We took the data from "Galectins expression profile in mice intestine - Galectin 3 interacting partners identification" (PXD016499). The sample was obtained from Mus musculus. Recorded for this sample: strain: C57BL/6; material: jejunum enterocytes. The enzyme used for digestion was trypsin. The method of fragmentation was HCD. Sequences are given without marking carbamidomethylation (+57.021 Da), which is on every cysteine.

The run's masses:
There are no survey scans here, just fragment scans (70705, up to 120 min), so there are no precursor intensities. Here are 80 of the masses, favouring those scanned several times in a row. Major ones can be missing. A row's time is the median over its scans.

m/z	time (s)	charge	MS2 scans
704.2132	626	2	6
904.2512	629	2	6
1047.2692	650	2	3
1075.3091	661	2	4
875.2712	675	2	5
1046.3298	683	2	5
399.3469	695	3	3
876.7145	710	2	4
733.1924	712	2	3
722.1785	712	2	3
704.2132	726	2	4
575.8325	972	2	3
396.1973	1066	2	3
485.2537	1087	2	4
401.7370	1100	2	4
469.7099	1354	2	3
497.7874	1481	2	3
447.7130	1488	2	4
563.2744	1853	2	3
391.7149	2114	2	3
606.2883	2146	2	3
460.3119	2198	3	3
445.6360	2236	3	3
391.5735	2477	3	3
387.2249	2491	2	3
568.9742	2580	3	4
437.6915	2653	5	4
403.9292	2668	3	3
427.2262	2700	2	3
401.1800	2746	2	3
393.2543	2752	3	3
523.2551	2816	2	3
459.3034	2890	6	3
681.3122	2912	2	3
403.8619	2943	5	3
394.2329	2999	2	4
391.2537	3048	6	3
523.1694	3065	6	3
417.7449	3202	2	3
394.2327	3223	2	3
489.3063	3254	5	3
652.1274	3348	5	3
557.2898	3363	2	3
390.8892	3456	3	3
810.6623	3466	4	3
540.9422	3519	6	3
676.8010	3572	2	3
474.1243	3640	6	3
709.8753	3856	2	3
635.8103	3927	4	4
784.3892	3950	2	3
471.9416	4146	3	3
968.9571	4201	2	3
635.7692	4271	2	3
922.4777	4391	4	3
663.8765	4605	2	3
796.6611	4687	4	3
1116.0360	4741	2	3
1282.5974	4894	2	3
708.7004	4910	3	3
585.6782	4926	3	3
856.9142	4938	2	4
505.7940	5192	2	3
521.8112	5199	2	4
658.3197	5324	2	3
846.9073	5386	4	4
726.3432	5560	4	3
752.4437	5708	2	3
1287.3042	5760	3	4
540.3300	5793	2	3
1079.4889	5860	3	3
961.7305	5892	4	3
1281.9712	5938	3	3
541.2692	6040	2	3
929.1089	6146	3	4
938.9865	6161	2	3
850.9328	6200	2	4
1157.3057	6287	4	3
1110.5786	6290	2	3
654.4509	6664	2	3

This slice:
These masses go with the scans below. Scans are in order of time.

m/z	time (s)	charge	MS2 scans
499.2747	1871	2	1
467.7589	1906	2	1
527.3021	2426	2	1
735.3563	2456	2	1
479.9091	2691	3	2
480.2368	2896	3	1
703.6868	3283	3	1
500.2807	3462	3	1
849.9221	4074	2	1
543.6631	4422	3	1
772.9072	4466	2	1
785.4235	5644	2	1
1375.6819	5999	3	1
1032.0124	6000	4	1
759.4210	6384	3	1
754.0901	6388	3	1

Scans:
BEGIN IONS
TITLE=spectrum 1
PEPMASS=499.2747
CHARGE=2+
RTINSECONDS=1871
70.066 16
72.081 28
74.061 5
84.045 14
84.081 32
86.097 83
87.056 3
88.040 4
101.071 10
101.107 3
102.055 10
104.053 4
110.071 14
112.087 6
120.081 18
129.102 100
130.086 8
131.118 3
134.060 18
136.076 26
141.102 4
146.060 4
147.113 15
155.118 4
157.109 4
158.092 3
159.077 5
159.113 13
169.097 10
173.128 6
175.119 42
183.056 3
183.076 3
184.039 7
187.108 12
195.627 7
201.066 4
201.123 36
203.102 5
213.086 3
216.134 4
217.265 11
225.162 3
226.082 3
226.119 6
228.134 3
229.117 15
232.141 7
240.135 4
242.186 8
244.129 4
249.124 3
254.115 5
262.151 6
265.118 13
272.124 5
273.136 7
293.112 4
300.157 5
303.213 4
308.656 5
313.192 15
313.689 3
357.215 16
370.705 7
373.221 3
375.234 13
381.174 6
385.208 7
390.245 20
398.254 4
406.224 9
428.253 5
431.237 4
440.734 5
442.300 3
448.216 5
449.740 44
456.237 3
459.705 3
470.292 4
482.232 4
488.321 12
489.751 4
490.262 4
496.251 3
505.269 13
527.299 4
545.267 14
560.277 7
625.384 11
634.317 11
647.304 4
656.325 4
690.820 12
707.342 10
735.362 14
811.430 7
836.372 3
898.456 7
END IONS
Interpretation: VSADHILSR, 0.99
Fragment matches: 175.119 y1+; 262.151 y2+; 375.234 y3+; 488.321 y4+; 313.192 y5++; 370.705 y6++; 406.224 y7++; 449.740 y8++; 187.108 b2+; 157.109 y1-H2O+; 158.092 y1-NH3+; 440.734 y8-H2O++; 169.097 b2-H2O+; 240.135 b3-H2O+; 159.113 a2+; 72.081 V immonium; 86.097 L/I immonium; 88.040 D immonium; 110.071 H immonium; 112.087 R-NH3 immonium

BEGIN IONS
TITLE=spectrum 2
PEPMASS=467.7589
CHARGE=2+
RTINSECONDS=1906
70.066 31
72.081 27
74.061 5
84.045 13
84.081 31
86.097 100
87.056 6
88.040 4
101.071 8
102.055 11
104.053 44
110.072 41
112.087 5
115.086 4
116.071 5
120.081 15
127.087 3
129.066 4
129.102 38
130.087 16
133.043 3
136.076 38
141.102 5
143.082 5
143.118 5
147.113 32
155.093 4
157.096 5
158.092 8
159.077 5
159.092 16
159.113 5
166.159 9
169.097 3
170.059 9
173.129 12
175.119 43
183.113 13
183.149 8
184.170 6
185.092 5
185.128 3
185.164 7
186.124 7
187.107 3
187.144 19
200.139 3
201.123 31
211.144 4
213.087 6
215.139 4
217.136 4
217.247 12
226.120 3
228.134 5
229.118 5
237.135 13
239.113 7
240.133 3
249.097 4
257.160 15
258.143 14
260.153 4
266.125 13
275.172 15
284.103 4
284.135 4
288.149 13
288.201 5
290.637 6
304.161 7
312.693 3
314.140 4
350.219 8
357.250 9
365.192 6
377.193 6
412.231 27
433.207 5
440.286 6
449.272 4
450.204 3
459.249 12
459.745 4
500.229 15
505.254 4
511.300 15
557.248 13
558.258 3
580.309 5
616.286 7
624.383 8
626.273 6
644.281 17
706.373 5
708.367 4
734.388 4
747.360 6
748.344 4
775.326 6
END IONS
Interpretation: no confident match
A peptide near this m/z would explain some peaks: RMPDGSMLVHQK [z=3] - 147.113 y1+; 275.172 y2+; 288.149 b2+; 412.231 y3+; 500.229 b4+; 511.300 y4+; 557.248 b5+; 624.383 y5+; 644.281 b6+; 775.326 b7+

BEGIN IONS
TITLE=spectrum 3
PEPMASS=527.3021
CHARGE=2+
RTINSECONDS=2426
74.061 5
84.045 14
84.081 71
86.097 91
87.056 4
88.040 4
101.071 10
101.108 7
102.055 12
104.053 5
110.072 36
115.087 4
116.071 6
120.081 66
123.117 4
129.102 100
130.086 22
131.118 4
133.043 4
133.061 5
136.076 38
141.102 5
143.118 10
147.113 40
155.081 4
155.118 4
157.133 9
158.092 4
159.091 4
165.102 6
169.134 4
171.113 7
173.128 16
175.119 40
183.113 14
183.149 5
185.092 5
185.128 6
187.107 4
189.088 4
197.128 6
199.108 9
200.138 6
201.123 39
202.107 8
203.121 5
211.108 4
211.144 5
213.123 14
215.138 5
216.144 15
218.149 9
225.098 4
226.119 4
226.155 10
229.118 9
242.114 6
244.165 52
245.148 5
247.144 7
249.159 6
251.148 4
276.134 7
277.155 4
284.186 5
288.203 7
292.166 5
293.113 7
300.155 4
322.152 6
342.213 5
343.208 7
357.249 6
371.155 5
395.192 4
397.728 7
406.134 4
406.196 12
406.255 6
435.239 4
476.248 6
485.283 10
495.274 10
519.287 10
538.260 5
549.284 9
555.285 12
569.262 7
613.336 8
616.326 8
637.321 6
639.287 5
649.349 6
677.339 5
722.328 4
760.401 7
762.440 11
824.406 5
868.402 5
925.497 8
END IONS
Interpretation: KYIYELPK, 0.99
Fragment matches: 147.113 y1+; 244.165 y2+; 357.249 y3+; 649.349 y5+; 762.440 y6+; 925.497 y7+; 292.166 b2+; 129.102 y1-H2O+; 130.086 y1-NH3+; 226.155 y2-H2O+; 101.108 a1+; 406.196 int(IYE); 569.262 int(YIYE); 84.045 E-H2O immonium; 84.081 K-NH3 immonium; 86.097 L/I immonium; 102.055 E immonium; 136.076 Y immonium

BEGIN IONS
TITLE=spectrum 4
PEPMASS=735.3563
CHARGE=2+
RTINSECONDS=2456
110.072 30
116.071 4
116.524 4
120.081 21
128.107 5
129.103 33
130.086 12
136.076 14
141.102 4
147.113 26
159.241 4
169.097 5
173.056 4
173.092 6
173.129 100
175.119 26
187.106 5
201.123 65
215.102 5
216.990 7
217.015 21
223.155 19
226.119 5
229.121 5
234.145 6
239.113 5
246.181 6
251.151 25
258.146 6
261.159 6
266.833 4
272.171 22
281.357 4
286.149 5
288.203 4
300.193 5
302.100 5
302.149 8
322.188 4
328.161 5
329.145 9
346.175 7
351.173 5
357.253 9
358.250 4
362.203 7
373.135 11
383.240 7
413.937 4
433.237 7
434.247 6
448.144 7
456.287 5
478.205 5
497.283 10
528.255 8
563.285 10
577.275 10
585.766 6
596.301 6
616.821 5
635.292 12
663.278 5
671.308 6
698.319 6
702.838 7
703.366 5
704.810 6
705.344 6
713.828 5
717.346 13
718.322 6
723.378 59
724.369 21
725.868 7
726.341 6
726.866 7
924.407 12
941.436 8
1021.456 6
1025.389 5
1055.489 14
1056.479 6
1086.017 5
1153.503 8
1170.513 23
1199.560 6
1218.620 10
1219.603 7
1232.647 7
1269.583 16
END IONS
Interpretation: SIVDNW(diox)PENHVK, 0.90
Fragment matches: 147.113 y1+; 246.181 y2+; 383.240 y3+; 497.283 y4+; 723.378 y6+; 941.436 y7+; 1055.489 y8+; 528.255 y8++; 1170.513 y9+; 585.766 y9++; 1269.583 y10+; 635.292 y10++; 201.123 b2+; 300.193 b3+; 129.103 y1-H2O+; 130.086 y1-NH3+; 1153.503 y9-NH3+; 173.129 a2+; 726.341 precursor-H2O++; 187.106 int(VD-CO); 215.102 int(VD); 329.145 int(VDN); 448.144 int(DNW(diox)); 478.205 int(PENH); 577.275 int(PENHV); 110.072 H immonium

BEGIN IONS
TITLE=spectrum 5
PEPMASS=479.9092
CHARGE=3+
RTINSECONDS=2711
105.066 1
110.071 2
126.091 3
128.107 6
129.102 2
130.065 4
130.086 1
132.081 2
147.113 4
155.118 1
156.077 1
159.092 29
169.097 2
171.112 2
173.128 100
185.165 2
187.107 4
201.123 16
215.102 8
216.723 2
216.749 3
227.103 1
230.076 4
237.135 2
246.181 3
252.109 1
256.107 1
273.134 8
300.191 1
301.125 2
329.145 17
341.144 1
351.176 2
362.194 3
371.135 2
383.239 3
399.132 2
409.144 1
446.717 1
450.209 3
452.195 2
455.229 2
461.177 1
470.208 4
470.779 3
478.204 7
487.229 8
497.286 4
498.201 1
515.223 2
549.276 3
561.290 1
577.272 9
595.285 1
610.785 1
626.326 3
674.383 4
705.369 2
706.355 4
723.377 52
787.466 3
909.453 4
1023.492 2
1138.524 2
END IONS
Against scan 4, this peptide measures about 31.99 Da lighter. Recurring here: that scan's b2+, b3+, y1+, y2+, y3+, y4+ and y6+. Shifted by that mass: that scan's y7+ to 909.453, y8+ to 1023.492, y9+ to 1138.524.
Interpretation: SIVDNWPENHVK, 0.99
Fragment matches: 147.113 y1+; 246.181 y2+; 383.239 y3+; 497.286 y4+; 626.326 y5+; 723.377 y6+; 362.194 y6++; 909.453 y7+; 455.229 y7++; 1023.492 y8+; 1138.524 y9+; 201.123 b2+; 300.191 b3+; 129.102 y1-H2O+; 130.086 y1-NH3+; 705.369 y6-H2O+; 706.355 y6-NH3+; 446.717 y7-NH3++; 610.785 y10-NH3++; 173.128 a2+; 187.107 int(VD-CO); 215.102 int(VD); 227.103 int(PE); 230.076 int(DN); 237.135 int(HV); 252.109 int(NH); 329.145 int(VDN); 341.144 int(PEN); 351.176 int(NHV); 478.204 int(PENH); 515.223 int(VDNW); 577.272 int(PENHV); 110.071 H immonium; 159.092 W immonium

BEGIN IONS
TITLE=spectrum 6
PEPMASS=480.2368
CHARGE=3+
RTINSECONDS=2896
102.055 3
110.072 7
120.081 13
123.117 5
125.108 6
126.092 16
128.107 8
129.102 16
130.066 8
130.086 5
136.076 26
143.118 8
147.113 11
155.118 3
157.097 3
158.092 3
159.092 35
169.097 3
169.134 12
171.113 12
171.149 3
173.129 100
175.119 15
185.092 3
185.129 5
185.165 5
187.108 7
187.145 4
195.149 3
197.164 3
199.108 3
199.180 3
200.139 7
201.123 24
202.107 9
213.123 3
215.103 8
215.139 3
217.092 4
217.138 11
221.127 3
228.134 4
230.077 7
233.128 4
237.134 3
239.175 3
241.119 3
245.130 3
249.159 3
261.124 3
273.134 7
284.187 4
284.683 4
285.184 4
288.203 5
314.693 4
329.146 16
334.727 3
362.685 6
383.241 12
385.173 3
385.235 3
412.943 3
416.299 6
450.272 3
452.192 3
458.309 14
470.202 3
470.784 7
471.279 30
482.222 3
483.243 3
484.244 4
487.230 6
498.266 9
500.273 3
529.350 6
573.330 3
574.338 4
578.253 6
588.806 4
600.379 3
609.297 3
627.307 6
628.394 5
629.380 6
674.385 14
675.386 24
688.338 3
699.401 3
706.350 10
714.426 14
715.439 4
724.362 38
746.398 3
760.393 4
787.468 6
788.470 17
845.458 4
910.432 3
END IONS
Against scan 5, this peptide measures about 0.98 Da heavier. Shared peaks include that scan's b2+, y1+ and y3+. Shifted by that mass, divided by the ion's charge: scan 5's y4+ to 498.266, y5+ to 627.307, y6+ to 724.362, y6++ to 362.685.
Interpretation: SIVDNWPEN(deam)HVK, 0.99
Fragment matches: 147.113 y1+; 383.241 y3+; 498.266 y4+; 627.307 y5+; 724.362 y6+; 362.685 y6++; 201.123 b2+; 129.102 y1-H2O+; 130.086 y1-NH3+; 609.297 y5-H2O+; 706.350 y6-H2O+; 173.129 a2+; 329.146 int(VDN); 578.253 int(PEN(deam)HV); 102.055 E immonium; 110.072 H immonium; 159.092 W immonium

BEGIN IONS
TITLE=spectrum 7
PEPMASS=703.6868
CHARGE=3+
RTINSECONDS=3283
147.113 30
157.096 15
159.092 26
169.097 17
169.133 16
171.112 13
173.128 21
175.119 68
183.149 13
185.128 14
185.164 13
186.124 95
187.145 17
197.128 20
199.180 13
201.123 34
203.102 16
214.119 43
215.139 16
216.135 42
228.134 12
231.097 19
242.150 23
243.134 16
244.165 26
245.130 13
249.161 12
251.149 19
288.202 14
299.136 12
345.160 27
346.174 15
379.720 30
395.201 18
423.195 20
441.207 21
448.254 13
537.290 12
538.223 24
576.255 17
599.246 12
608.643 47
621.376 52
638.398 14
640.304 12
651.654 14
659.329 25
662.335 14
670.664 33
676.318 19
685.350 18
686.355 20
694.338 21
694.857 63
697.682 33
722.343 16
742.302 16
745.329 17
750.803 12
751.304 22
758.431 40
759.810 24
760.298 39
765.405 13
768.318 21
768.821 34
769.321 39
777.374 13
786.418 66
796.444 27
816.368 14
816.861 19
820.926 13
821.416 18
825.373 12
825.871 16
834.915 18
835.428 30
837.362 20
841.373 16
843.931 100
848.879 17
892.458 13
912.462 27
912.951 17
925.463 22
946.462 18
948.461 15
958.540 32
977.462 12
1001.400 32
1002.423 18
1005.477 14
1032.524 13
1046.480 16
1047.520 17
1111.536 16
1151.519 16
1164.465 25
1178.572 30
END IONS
Interpretation: VGEHN(deam)GGRDLDSLHSFVLR, 0.99
Fragment matches: 175.119 y1+; 288.202 y2+; 621.376 y5+; 758.431 y6+; 379.720 y6++; 958.540 y8+; 537.290 y9++; 786.418 y14++; 843.931 y15++; 912.462 y16++; 608.643 y16+++; 651.654 y17+++; 1005.477 y18++; 670.664 y18+++; 157.096 b2+; 423.195 b4+; 538.223 b5+; 1151.519 b11+; 576.255 b11++; 676.318 b13++; 834.915 y15-H2O++; 835.428 y15-NH3++; 203.102 b4-H2O++; 395.201 a4+; 697.682 precursor-H2O+++

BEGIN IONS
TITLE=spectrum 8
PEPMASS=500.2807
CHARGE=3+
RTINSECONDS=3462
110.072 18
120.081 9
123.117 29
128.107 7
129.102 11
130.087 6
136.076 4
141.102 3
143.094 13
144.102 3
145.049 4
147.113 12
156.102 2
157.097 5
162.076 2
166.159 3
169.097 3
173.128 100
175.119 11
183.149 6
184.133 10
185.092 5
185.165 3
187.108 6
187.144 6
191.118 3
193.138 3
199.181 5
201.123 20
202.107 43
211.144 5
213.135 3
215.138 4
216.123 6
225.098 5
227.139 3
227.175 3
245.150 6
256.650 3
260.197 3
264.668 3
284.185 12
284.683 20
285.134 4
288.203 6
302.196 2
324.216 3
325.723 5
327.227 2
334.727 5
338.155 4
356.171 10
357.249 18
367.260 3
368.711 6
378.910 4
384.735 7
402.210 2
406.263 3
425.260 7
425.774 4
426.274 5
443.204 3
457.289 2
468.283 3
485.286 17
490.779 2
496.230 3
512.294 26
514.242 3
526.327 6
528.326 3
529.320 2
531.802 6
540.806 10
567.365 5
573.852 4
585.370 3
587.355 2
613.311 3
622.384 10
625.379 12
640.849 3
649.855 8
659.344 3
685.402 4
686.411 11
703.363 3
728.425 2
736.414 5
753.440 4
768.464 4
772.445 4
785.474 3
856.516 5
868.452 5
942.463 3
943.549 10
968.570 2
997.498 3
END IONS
Interpretation: SIAFHSAVSLEPIK, 0.99
Fragment matches: 147.113 y1+; 260.197 y2+; 357.249 y3+; 686.411 y6+; 785.474 y7+; 856.516 y8+; 943.549 y9+; 540.806 y10++; 649.855 y12++; 201.123 b2+; 129.102 y1-H2O+; 130.087 y1-NH3+; 468.283 y4-H2O+; 384.735 y7-NH3++; 531.802 y10-H2O++; 640.849 y12-H2O++; 173.128 a2+; 356.171 int(AFH); 443.204 int(AFHS); 110.072 H immonium; 120.081 F immonium
Probably co-isolated: ISIEM(ox)HGTLEDQLSHLR [z=4] - 175.119 y1+; 288.203 y2+; 425.260 y3+; 512.294 y4+; 625.379 y5+; 753.440 y6+

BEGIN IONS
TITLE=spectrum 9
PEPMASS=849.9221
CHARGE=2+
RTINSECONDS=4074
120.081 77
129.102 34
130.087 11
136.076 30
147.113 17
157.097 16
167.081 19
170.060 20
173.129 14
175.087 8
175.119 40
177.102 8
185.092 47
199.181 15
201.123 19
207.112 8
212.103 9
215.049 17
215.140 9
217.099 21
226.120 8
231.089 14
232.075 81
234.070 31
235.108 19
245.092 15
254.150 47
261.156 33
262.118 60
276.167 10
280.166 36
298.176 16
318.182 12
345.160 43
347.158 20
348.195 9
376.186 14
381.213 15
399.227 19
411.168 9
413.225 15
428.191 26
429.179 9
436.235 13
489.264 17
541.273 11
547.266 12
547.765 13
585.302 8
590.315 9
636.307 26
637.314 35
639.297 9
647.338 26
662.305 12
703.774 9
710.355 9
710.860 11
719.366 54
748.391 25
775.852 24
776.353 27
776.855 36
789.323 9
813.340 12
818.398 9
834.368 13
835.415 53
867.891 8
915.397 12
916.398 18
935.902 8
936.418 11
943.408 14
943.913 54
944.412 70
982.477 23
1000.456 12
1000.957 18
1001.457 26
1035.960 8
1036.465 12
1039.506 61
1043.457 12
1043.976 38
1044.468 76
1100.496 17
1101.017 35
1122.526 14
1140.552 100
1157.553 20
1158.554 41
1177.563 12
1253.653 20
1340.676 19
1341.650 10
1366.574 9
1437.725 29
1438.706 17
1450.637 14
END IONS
Interpretation: FNPSITGFSTGTLDNK, 0.99
Fragment matches: 147.113 y1+; 261.156 y2+; 376.186 y3+; 489.264 y4+; 590.315 y5+; 647.338 y6+; 748.391 y7+; 835.415 y8+; 982.477 y9+; 1039.506 y10+; 1140.552 y11+; 1253.653 y12+; 1340.676 y13+; 1437.725 y14+; 719.366 y14++; 262.118 b2+; 1438.706 b14+; 129.102 y1-H2O+; 130.087 y1-NH3+; 818.398 y8-NH3+; 710.355 y14-H2O++; 710.860 y14-NH3++; 245.092 b2-NH3+; 428.191 b4-H2O+; 429.179 b4-NH3+; 541.273 b5-H2O+; 280.166 int(PSI-H2O); 298.176 int(PSI); 347.158 int(STGT); 399.227 int(PSIT); 120.081 F immonium

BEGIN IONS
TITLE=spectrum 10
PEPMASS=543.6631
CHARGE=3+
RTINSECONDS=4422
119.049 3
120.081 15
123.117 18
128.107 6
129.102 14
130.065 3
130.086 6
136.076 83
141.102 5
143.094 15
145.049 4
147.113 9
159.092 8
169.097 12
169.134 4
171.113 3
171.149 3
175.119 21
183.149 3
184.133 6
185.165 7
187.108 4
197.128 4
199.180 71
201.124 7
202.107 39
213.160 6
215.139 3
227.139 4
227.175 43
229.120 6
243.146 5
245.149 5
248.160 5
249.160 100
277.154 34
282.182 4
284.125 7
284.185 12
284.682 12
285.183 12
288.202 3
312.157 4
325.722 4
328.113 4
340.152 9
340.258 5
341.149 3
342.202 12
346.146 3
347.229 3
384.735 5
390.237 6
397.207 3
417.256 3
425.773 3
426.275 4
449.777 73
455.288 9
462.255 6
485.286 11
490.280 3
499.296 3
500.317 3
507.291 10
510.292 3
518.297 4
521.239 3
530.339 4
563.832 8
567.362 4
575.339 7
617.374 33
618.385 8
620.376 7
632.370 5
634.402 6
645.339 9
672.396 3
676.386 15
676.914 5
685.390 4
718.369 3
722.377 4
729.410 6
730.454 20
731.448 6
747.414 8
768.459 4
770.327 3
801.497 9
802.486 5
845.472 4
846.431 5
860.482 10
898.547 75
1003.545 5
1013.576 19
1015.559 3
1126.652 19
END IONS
Interpretation: YIIILDPAISINKR, 0.99
Fragment matches: 175.119 y1+; 417.256 y3+; 530.339 y4+; 617.374 y5+; 730.454 y6+; 801.497 y7+; 898.547 y8+; 449.777 y8++; 1013.576 y9+; 507.291 y9++; 1126.652 y10+; 563.832 y10++; 620.376 y11++; 676.914 y12++; 277.154 b2+; 390.237 b3+; 249.160 a2+; 141.102 int(PA-CO); 169.097 int(PA); 199.180 int(II-CO); 201.124 int(IS); 227.175 int(II); 229.120 int(LD); 243.146 int(NK); 282.182 int(PAI); 284.125 int(DPA); 340.258 int(III); 342.202 int(ILD); 397.207 int(LDPA); 455.288 int(IILD); 136.076 Y immonium

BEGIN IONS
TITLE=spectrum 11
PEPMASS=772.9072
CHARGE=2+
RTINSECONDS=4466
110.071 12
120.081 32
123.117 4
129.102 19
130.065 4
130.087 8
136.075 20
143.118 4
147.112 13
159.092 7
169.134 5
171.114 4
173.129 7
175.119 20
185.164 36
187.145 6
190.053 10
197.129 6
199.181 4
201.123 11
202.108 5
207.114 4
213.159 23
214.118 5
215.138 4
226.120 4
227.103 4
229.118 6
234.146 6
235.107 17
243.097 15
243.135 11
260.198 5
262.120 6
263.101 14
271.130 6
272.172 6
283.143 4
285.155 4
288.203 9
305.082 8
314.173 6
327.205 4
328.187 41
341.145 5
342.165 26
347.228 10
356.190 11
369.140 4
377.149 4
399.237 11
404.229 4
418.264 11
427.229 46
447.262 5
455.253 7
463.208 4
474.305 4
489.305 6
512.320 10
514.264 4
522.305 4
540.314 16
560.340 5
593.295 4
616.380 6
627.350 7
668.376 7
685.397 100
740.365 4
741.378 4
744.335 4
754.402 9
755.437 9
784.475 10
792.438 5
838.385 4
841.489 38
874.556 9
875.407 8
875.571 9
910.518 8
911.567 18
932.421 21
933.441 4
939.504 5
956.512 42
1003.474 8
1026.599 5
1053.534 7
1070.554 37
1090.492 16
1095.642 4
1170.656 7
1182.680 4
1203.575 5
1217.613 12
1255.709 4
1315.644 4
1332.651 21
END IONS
Interpretation: VLDFNN(deam)GVPNSVLR, 0.99
Fragment matches: 175.119 y1+; 288.203 y2+; 474.305 y4+; 685.397 y6+; 784.475 y7+; 841.489 y8+; 956.512 y9+; 1070.554 y10+; 1217.613 y11+; 1332.651 y12+; 213.159 b2+; 328.187 b3+; 668.376 y6-NH3+; 1053.534 y10-NH3+; 185.164 a2+; 169.134 int(VP-CO); 197.129 int(VP); 201.123 int(LD-CO); 229.118 int(LD); 235.107 int(DF-CO); 262.120 int(FN); 263.101 int(DF); 120.081 F immonium

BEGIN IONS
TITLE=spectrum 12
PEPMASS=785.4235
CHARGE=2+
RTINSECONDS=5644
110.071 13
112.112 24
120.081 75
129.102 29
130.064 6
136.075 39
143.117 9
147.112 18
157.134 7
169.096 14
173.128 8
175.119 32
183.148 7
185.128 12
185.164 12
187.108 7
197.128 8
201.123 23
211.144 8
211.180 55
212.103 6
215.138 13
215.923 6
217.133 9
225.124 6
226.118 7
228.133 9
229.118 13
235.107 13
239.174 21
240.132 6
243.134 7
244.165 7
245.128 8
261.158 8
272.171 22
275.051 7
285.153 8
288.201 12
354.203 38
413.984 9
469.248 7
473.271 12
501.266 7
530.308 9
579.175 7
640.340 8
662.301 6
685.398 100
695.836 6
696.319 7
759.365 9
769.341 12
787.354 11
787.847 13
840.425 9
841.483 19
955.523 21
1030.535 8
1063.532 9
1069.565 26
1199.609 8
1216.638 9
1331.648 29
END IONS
Relative to scan 11, the neutral mass is about 25.03 Da heavier. Shared peaks include that scan's y1+, y2+, y6+ and y8+.
Interpretation: (+26)-VLDFNNGVPNSVLR, 0.85
Fragment matches: 175.119 y1+; 288.201 y2+; 685.398 y6+; 841.483 y8+; 955.523 y9+; 1069.565 y10+; 1216.638 y11+; 1331.648 y12+; 239.174 b2+; 354.203 b3+; 501.266 b4+; 1199.609 y11-NH3+; 769.341 b7-NH3+; 211.180 a2+; 473.271 a4+; 169.096 int(SV-H2O); 187.108 int(SV); 197.128 int(VP); 201.123 int(LD-CO); 212.103 int(PN); 229.118 int(LD); 120.081 F immonium

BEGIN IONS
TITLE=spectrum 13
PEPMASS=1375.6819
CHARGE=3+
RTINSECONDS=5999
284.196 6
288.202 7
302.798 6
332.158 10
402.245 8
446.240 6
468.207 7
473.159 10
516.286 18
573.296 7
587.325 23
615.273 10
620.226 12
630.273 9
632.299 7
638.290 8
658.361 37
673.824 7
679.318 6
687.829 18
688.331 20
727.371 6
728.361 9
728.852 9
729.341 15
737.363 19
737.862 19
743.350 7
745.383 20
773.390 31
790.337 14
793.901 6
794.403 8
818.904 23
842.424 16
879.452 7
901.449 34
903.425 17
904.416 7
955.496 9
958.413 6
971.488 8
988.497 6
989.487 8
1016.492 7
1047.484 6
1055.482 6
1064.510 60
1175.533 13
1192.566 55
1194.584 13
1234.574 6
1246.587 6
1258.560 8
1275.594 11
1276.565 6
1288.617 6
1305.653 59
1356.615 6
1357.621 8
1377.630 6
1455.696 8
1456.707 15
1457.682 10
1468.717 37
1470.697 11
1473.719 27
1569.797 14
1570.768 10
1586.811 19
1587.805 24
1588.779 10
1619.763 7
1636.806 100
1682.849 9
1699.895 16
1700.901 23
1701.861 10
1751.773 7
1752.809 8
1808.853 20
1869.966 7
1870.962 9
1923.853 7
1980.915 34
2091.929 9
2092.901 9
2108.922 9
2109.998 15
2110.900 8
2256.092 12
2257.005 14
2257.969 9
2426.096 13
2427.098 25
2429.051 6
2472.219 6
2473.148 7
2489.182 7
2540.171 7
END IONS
Interpretation: QVQEFLKDGDDVVIIGLFQGDGDPAYLQYQDAANNLR, 0.99
Fragment matches: 288.202 y2+; 402.245 y3+; 516.286 y4+; 587.325 y5+; 658.361 y6+; 773.390 y7+; 901.449 y8+; 1064.510 y9+; 1192.566 y10+; 1305.653 y11+; 1468.717 y12+; 1636.806 y14+; 818.904 y14++; 1808.853 y16+; 1923.853 y17+; 1980.915 y18+; 2108.922 y19+; 2426.096 y22+; 632.299 b5+; 745.383 b6+; 988.497 b8+; 1275.594 b11+; 638.290 b11++; 687.829 b12++; 1473.719 b13+; 737.363 b13++; 1586.811 b14+; 793.901 b14++; 1699.895 b15+; 1869.966 b17+; 2489.182 b23+; 1047.484 y9-NH3+; 1175.533 y10-NH3+; 1288.617 y11-NH3+; 1619.763 y14-NH3+; 2091.929 y19-NH3+; 468.207 b4-NH3+; 615.273 b5-NH3+; 727.371 b6-H2O+; 728.361 b6-NH3+; 971.488 b8-NH3+; 1258.560 b11-NH3+; 1357.621 b12-NH3+; 679.318 b12-NH3++; 1455.696 b13-H2O+; 1456.707 b13-NH3+; 728.852 b13-NH3++; 1569.797 b14-NH3+; 1682.849 b15-NH3+; 2472.219 b23-NH3+; 284.196 int(IIG); 332.158 int(PAY); 446.240 int(GLFQ); 688.331 b12++ 13C; 737.862 b13++ 13C; 794.403 b14++ 13C; 1587.805 b14+ 13C; 1700.901 b15+ 13C; 1870.962 b17+ 13C; 2427.098 y22+ 13C

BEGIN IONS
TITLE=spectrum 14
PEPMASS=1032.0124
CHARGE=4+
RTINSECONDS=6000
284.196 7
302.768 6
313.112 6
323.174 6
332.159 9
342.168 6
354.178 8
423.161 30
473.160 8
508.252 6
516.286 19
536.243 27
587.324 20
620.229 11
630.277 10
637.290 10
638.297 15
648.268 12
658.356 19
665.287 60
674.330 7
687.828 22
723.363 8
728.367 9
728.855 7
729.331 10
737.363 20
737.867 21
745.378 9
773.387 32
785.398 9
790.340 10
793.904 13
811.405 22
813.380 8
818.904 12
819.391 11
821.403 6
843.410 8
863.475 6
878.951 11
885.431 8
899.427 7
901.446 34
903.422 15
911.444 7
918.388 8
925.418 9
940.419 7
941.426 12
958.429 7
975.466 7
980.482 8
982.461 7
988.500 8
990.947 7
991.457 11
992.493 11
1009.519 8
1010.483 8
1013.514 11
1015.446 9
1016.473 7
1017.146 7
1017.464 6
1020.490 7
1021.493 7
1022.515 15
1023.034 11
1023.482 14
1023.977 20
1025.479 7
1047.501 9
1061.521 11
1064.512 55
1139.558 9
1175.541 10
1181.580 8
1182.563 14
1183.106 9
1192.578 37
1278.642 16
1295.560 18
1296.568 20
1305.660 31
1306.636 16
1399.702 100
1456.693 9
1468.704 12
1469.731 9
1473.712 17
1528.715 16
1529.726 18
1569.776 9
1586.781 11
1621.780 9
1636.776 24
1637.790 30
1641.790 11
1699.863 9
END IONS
The same neutral mass as scan 13, in a different charge state and at about the same time. The peaks in common include that scan's y7+, y8+, y9+, y10+, y11+, y12+, y14+ and y14++.
Interpretation: QVQEFLKDGDDVVIIGLFQGDGDPAYLQYQDAANNLR, 0.99
Fragment matches: 516.286 y4+; 587.324 y5+; 658.356 y6+; 773.387 y7+; 901.446 y8+; 1064.512 y9+; 1192.578 y10+; 1305.660 y11+; 1468.704 y12+; 1636.776 y14+; 818.904 y14++; 990.947 y18++; 745.378 b6+; 988.500 b8+; 638.297 b11++; 687.828 b12++; 1473.712 b13+; 737.363 b13++; 1586.781 b14+; 793.904 b14++; 1699.863 b15+; 878.951 b16++; 1047.501 y9-NH3+; 1175.541 y10-NH3+; 982.461 y18-NH3++; 728.367 b6-NH3+; 1456.693 b13-NH3+; 728.855 b13-NH3++; 1569.776 b14-NH3+; 785.398 b14-NH3++; 284.196 int(IIG); 332.159 int(PAY); 737.867 b13++ 13C; 991.457 y18++ 13C; 1637.790 y14+ 13C

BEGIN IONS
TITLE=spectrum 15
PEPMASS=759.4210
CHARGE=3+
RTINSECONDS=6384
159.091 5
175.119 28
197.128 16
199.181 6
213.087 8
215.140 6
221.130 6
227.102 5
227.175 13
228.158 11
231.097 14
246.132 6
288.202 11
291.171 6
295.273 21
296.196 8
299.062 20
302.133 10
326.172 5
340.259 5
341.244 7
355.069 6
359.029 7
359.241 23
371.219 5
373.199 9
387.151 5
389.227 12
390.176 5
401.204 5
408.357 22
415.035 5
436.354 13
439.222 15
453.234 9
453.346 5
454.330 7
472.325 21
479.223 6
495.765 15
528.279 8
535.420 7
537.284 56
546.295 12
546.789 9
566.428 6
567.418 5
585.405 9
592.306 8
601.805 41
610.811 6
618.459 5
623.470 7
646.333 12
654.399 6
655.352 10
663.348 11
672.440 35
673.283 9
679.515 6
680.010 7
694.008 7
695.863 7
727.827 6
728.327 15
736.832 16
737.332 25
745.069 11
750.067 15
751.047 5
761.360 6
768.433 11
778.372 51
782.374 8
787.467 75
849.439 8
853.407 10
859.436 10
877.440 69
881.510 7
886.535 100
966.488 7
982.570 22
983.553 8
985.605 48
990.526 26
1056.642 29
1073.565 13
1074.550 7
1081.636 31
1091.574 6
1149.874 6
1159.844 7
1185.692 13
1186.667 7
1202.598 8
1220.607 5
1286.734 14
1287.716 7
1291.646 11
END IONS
Interpretation: (ac)-VHAELADVLTEAVVDSILAIR, 0.30
Fragment matches: 175.119 y1+; 288.202 y2+; 359.241 y3+; 472.325 y4+; 585.405 y5+; 672.440 y6+; 787.467 y7+; 886.535 y8+; 985.605 y9+; 1056.642 y10+; 1185.692 y11+; 1286.734 y12+; 479.223 b4+; 592.306 b5+; 663.348 b6+; 778.372 b7+; 877.440 b8+; 439.222 b8++; 990.526 b9+; 495.765 b9++; 1091.574 b10+; 546.295 b10++; 1220.607 b11+; 610.811 b11++; 1291.646 b12+; 646.333 b12++; 695.863 b13++; 859.436 b8-H2O+; 1073.565 b10-H2O+; 537.284 b10-H2O++; 1202.598 b11-H2O+; 601.805 b11-H2O++; 197.128 int(LT-H2O); 199.181 int(IL-CO); 213.087 int(TE-H2O); 215.140 int(LT); 227.175 int(IL); 231.097 int(TE); 302.133 int(TEA); 401.204 int(TEAV)

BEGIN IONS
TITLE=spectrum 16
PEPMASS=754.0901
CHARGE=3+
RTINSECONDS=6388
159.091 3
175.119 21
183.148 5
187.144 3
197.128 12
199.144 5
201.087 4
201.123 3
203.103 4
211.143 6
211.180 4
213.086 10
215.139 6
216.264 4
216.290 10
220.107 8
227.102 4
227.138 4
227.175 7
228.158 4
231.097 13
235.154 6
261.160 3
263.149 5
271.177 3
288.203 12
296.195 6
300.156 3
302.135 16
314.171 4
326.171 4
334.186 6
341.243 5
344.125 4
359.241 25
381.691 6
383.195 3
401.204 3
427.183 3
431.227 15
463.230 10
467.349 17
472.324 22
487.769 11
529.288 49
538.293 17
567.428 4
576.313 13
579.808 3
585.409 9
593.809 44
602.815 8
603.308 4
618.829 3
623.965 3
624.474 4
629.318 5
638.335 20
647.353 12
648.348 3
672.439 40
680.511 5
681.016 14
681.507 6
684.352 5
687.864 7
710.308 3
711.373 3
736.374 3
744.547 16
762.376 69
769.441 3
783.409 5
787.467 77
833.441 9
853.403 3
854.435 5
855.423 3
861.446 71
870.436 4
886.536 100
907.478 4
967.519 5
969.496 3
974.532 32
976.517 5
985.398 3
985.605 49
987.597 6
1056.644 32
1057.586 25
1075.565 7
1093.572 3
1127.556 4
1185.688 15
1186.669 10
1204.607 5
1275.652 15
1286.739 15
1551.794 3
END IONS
Interpretation: (+26)-VHAELADVLTEAVVDSILAIR, 0.70
Fragment matches: 175.119 y1+; 288.203 y2+; 359.241 y3+; 472.324 y4+; 585.409 y5+; 672.439 y6+; 787.467 y7+; 886.536 y8+; 985.605 y9+; 1056.644 y10+; 1185.688 y11+; 1286.739 y12+; 263.149 b2+; 334.186 b3+; 463.230 b4+; 576.313 b5+; 647.353 b6+; 762.376 b7+; 381.691 b7++; 861.446 b8+; 431.227 b8++; 974.532 b9+; 487.769 b9++; 538.293 b10++; 1204.607 b11+; 602.815 b11++; 1275.652 b12+; 638.335 b12++; 687.864 b13++; 271.177 y2-NH3+; 529.288 b10-H2O++; 593.809 b11-H2O++; 235.154 a2+; 187.144 int(LT-CO); 197.128 int(LT-H2O); 199.144 int(VV); 201.087 int(AE); 201.123 int(SI); 203.103 int(TE-CO); 213.086 int(TE-H2O); 215.139 int(LT); 227.175 int(IL); 231.097 int(TE); 300.156 int(LAD); 302.135 int(TEA); 314.171 int(AEL); 401.204 int(TEAV)

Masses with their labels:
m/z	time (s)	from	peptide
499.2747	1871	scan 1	VSADHILSR
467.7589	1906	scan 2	unknown
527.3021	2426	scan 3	KYIYELPK
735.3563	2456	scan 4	SIVDNW(diox)PENHVK
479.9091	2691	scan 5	SIVDNWPENHVK
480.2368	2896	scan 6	SIVDNWPEN(deam)HVK
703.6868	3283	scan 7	VGEHN(deam)GGRDLDSLHSFVLR
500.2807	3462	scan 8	SIAFHSAVSLEPIK
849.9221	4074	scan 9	FNPSITGFSTGTLDNK
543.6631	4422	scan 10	YIIILDPAISINKR
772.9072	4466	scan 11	VLDFNN(deam)GVPNSVLR
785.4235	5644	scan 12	(+26)-VLDFNNGVPNSVLR
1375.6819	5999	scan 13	QVQEFLKDGDDVVIIGLFQGDGDPAYLQYQDAANNLR
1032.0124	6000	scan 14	QVQEFLKDGDDVVIIGLFQGDGDPAYLQYQDAANNLR
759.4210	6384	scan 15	(ac)-VHAELADVLTEAVVDSILAIR (only a guess)
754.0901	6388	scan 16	(+26)-VHAELADVLTEAVVDSILAIR (uncertain)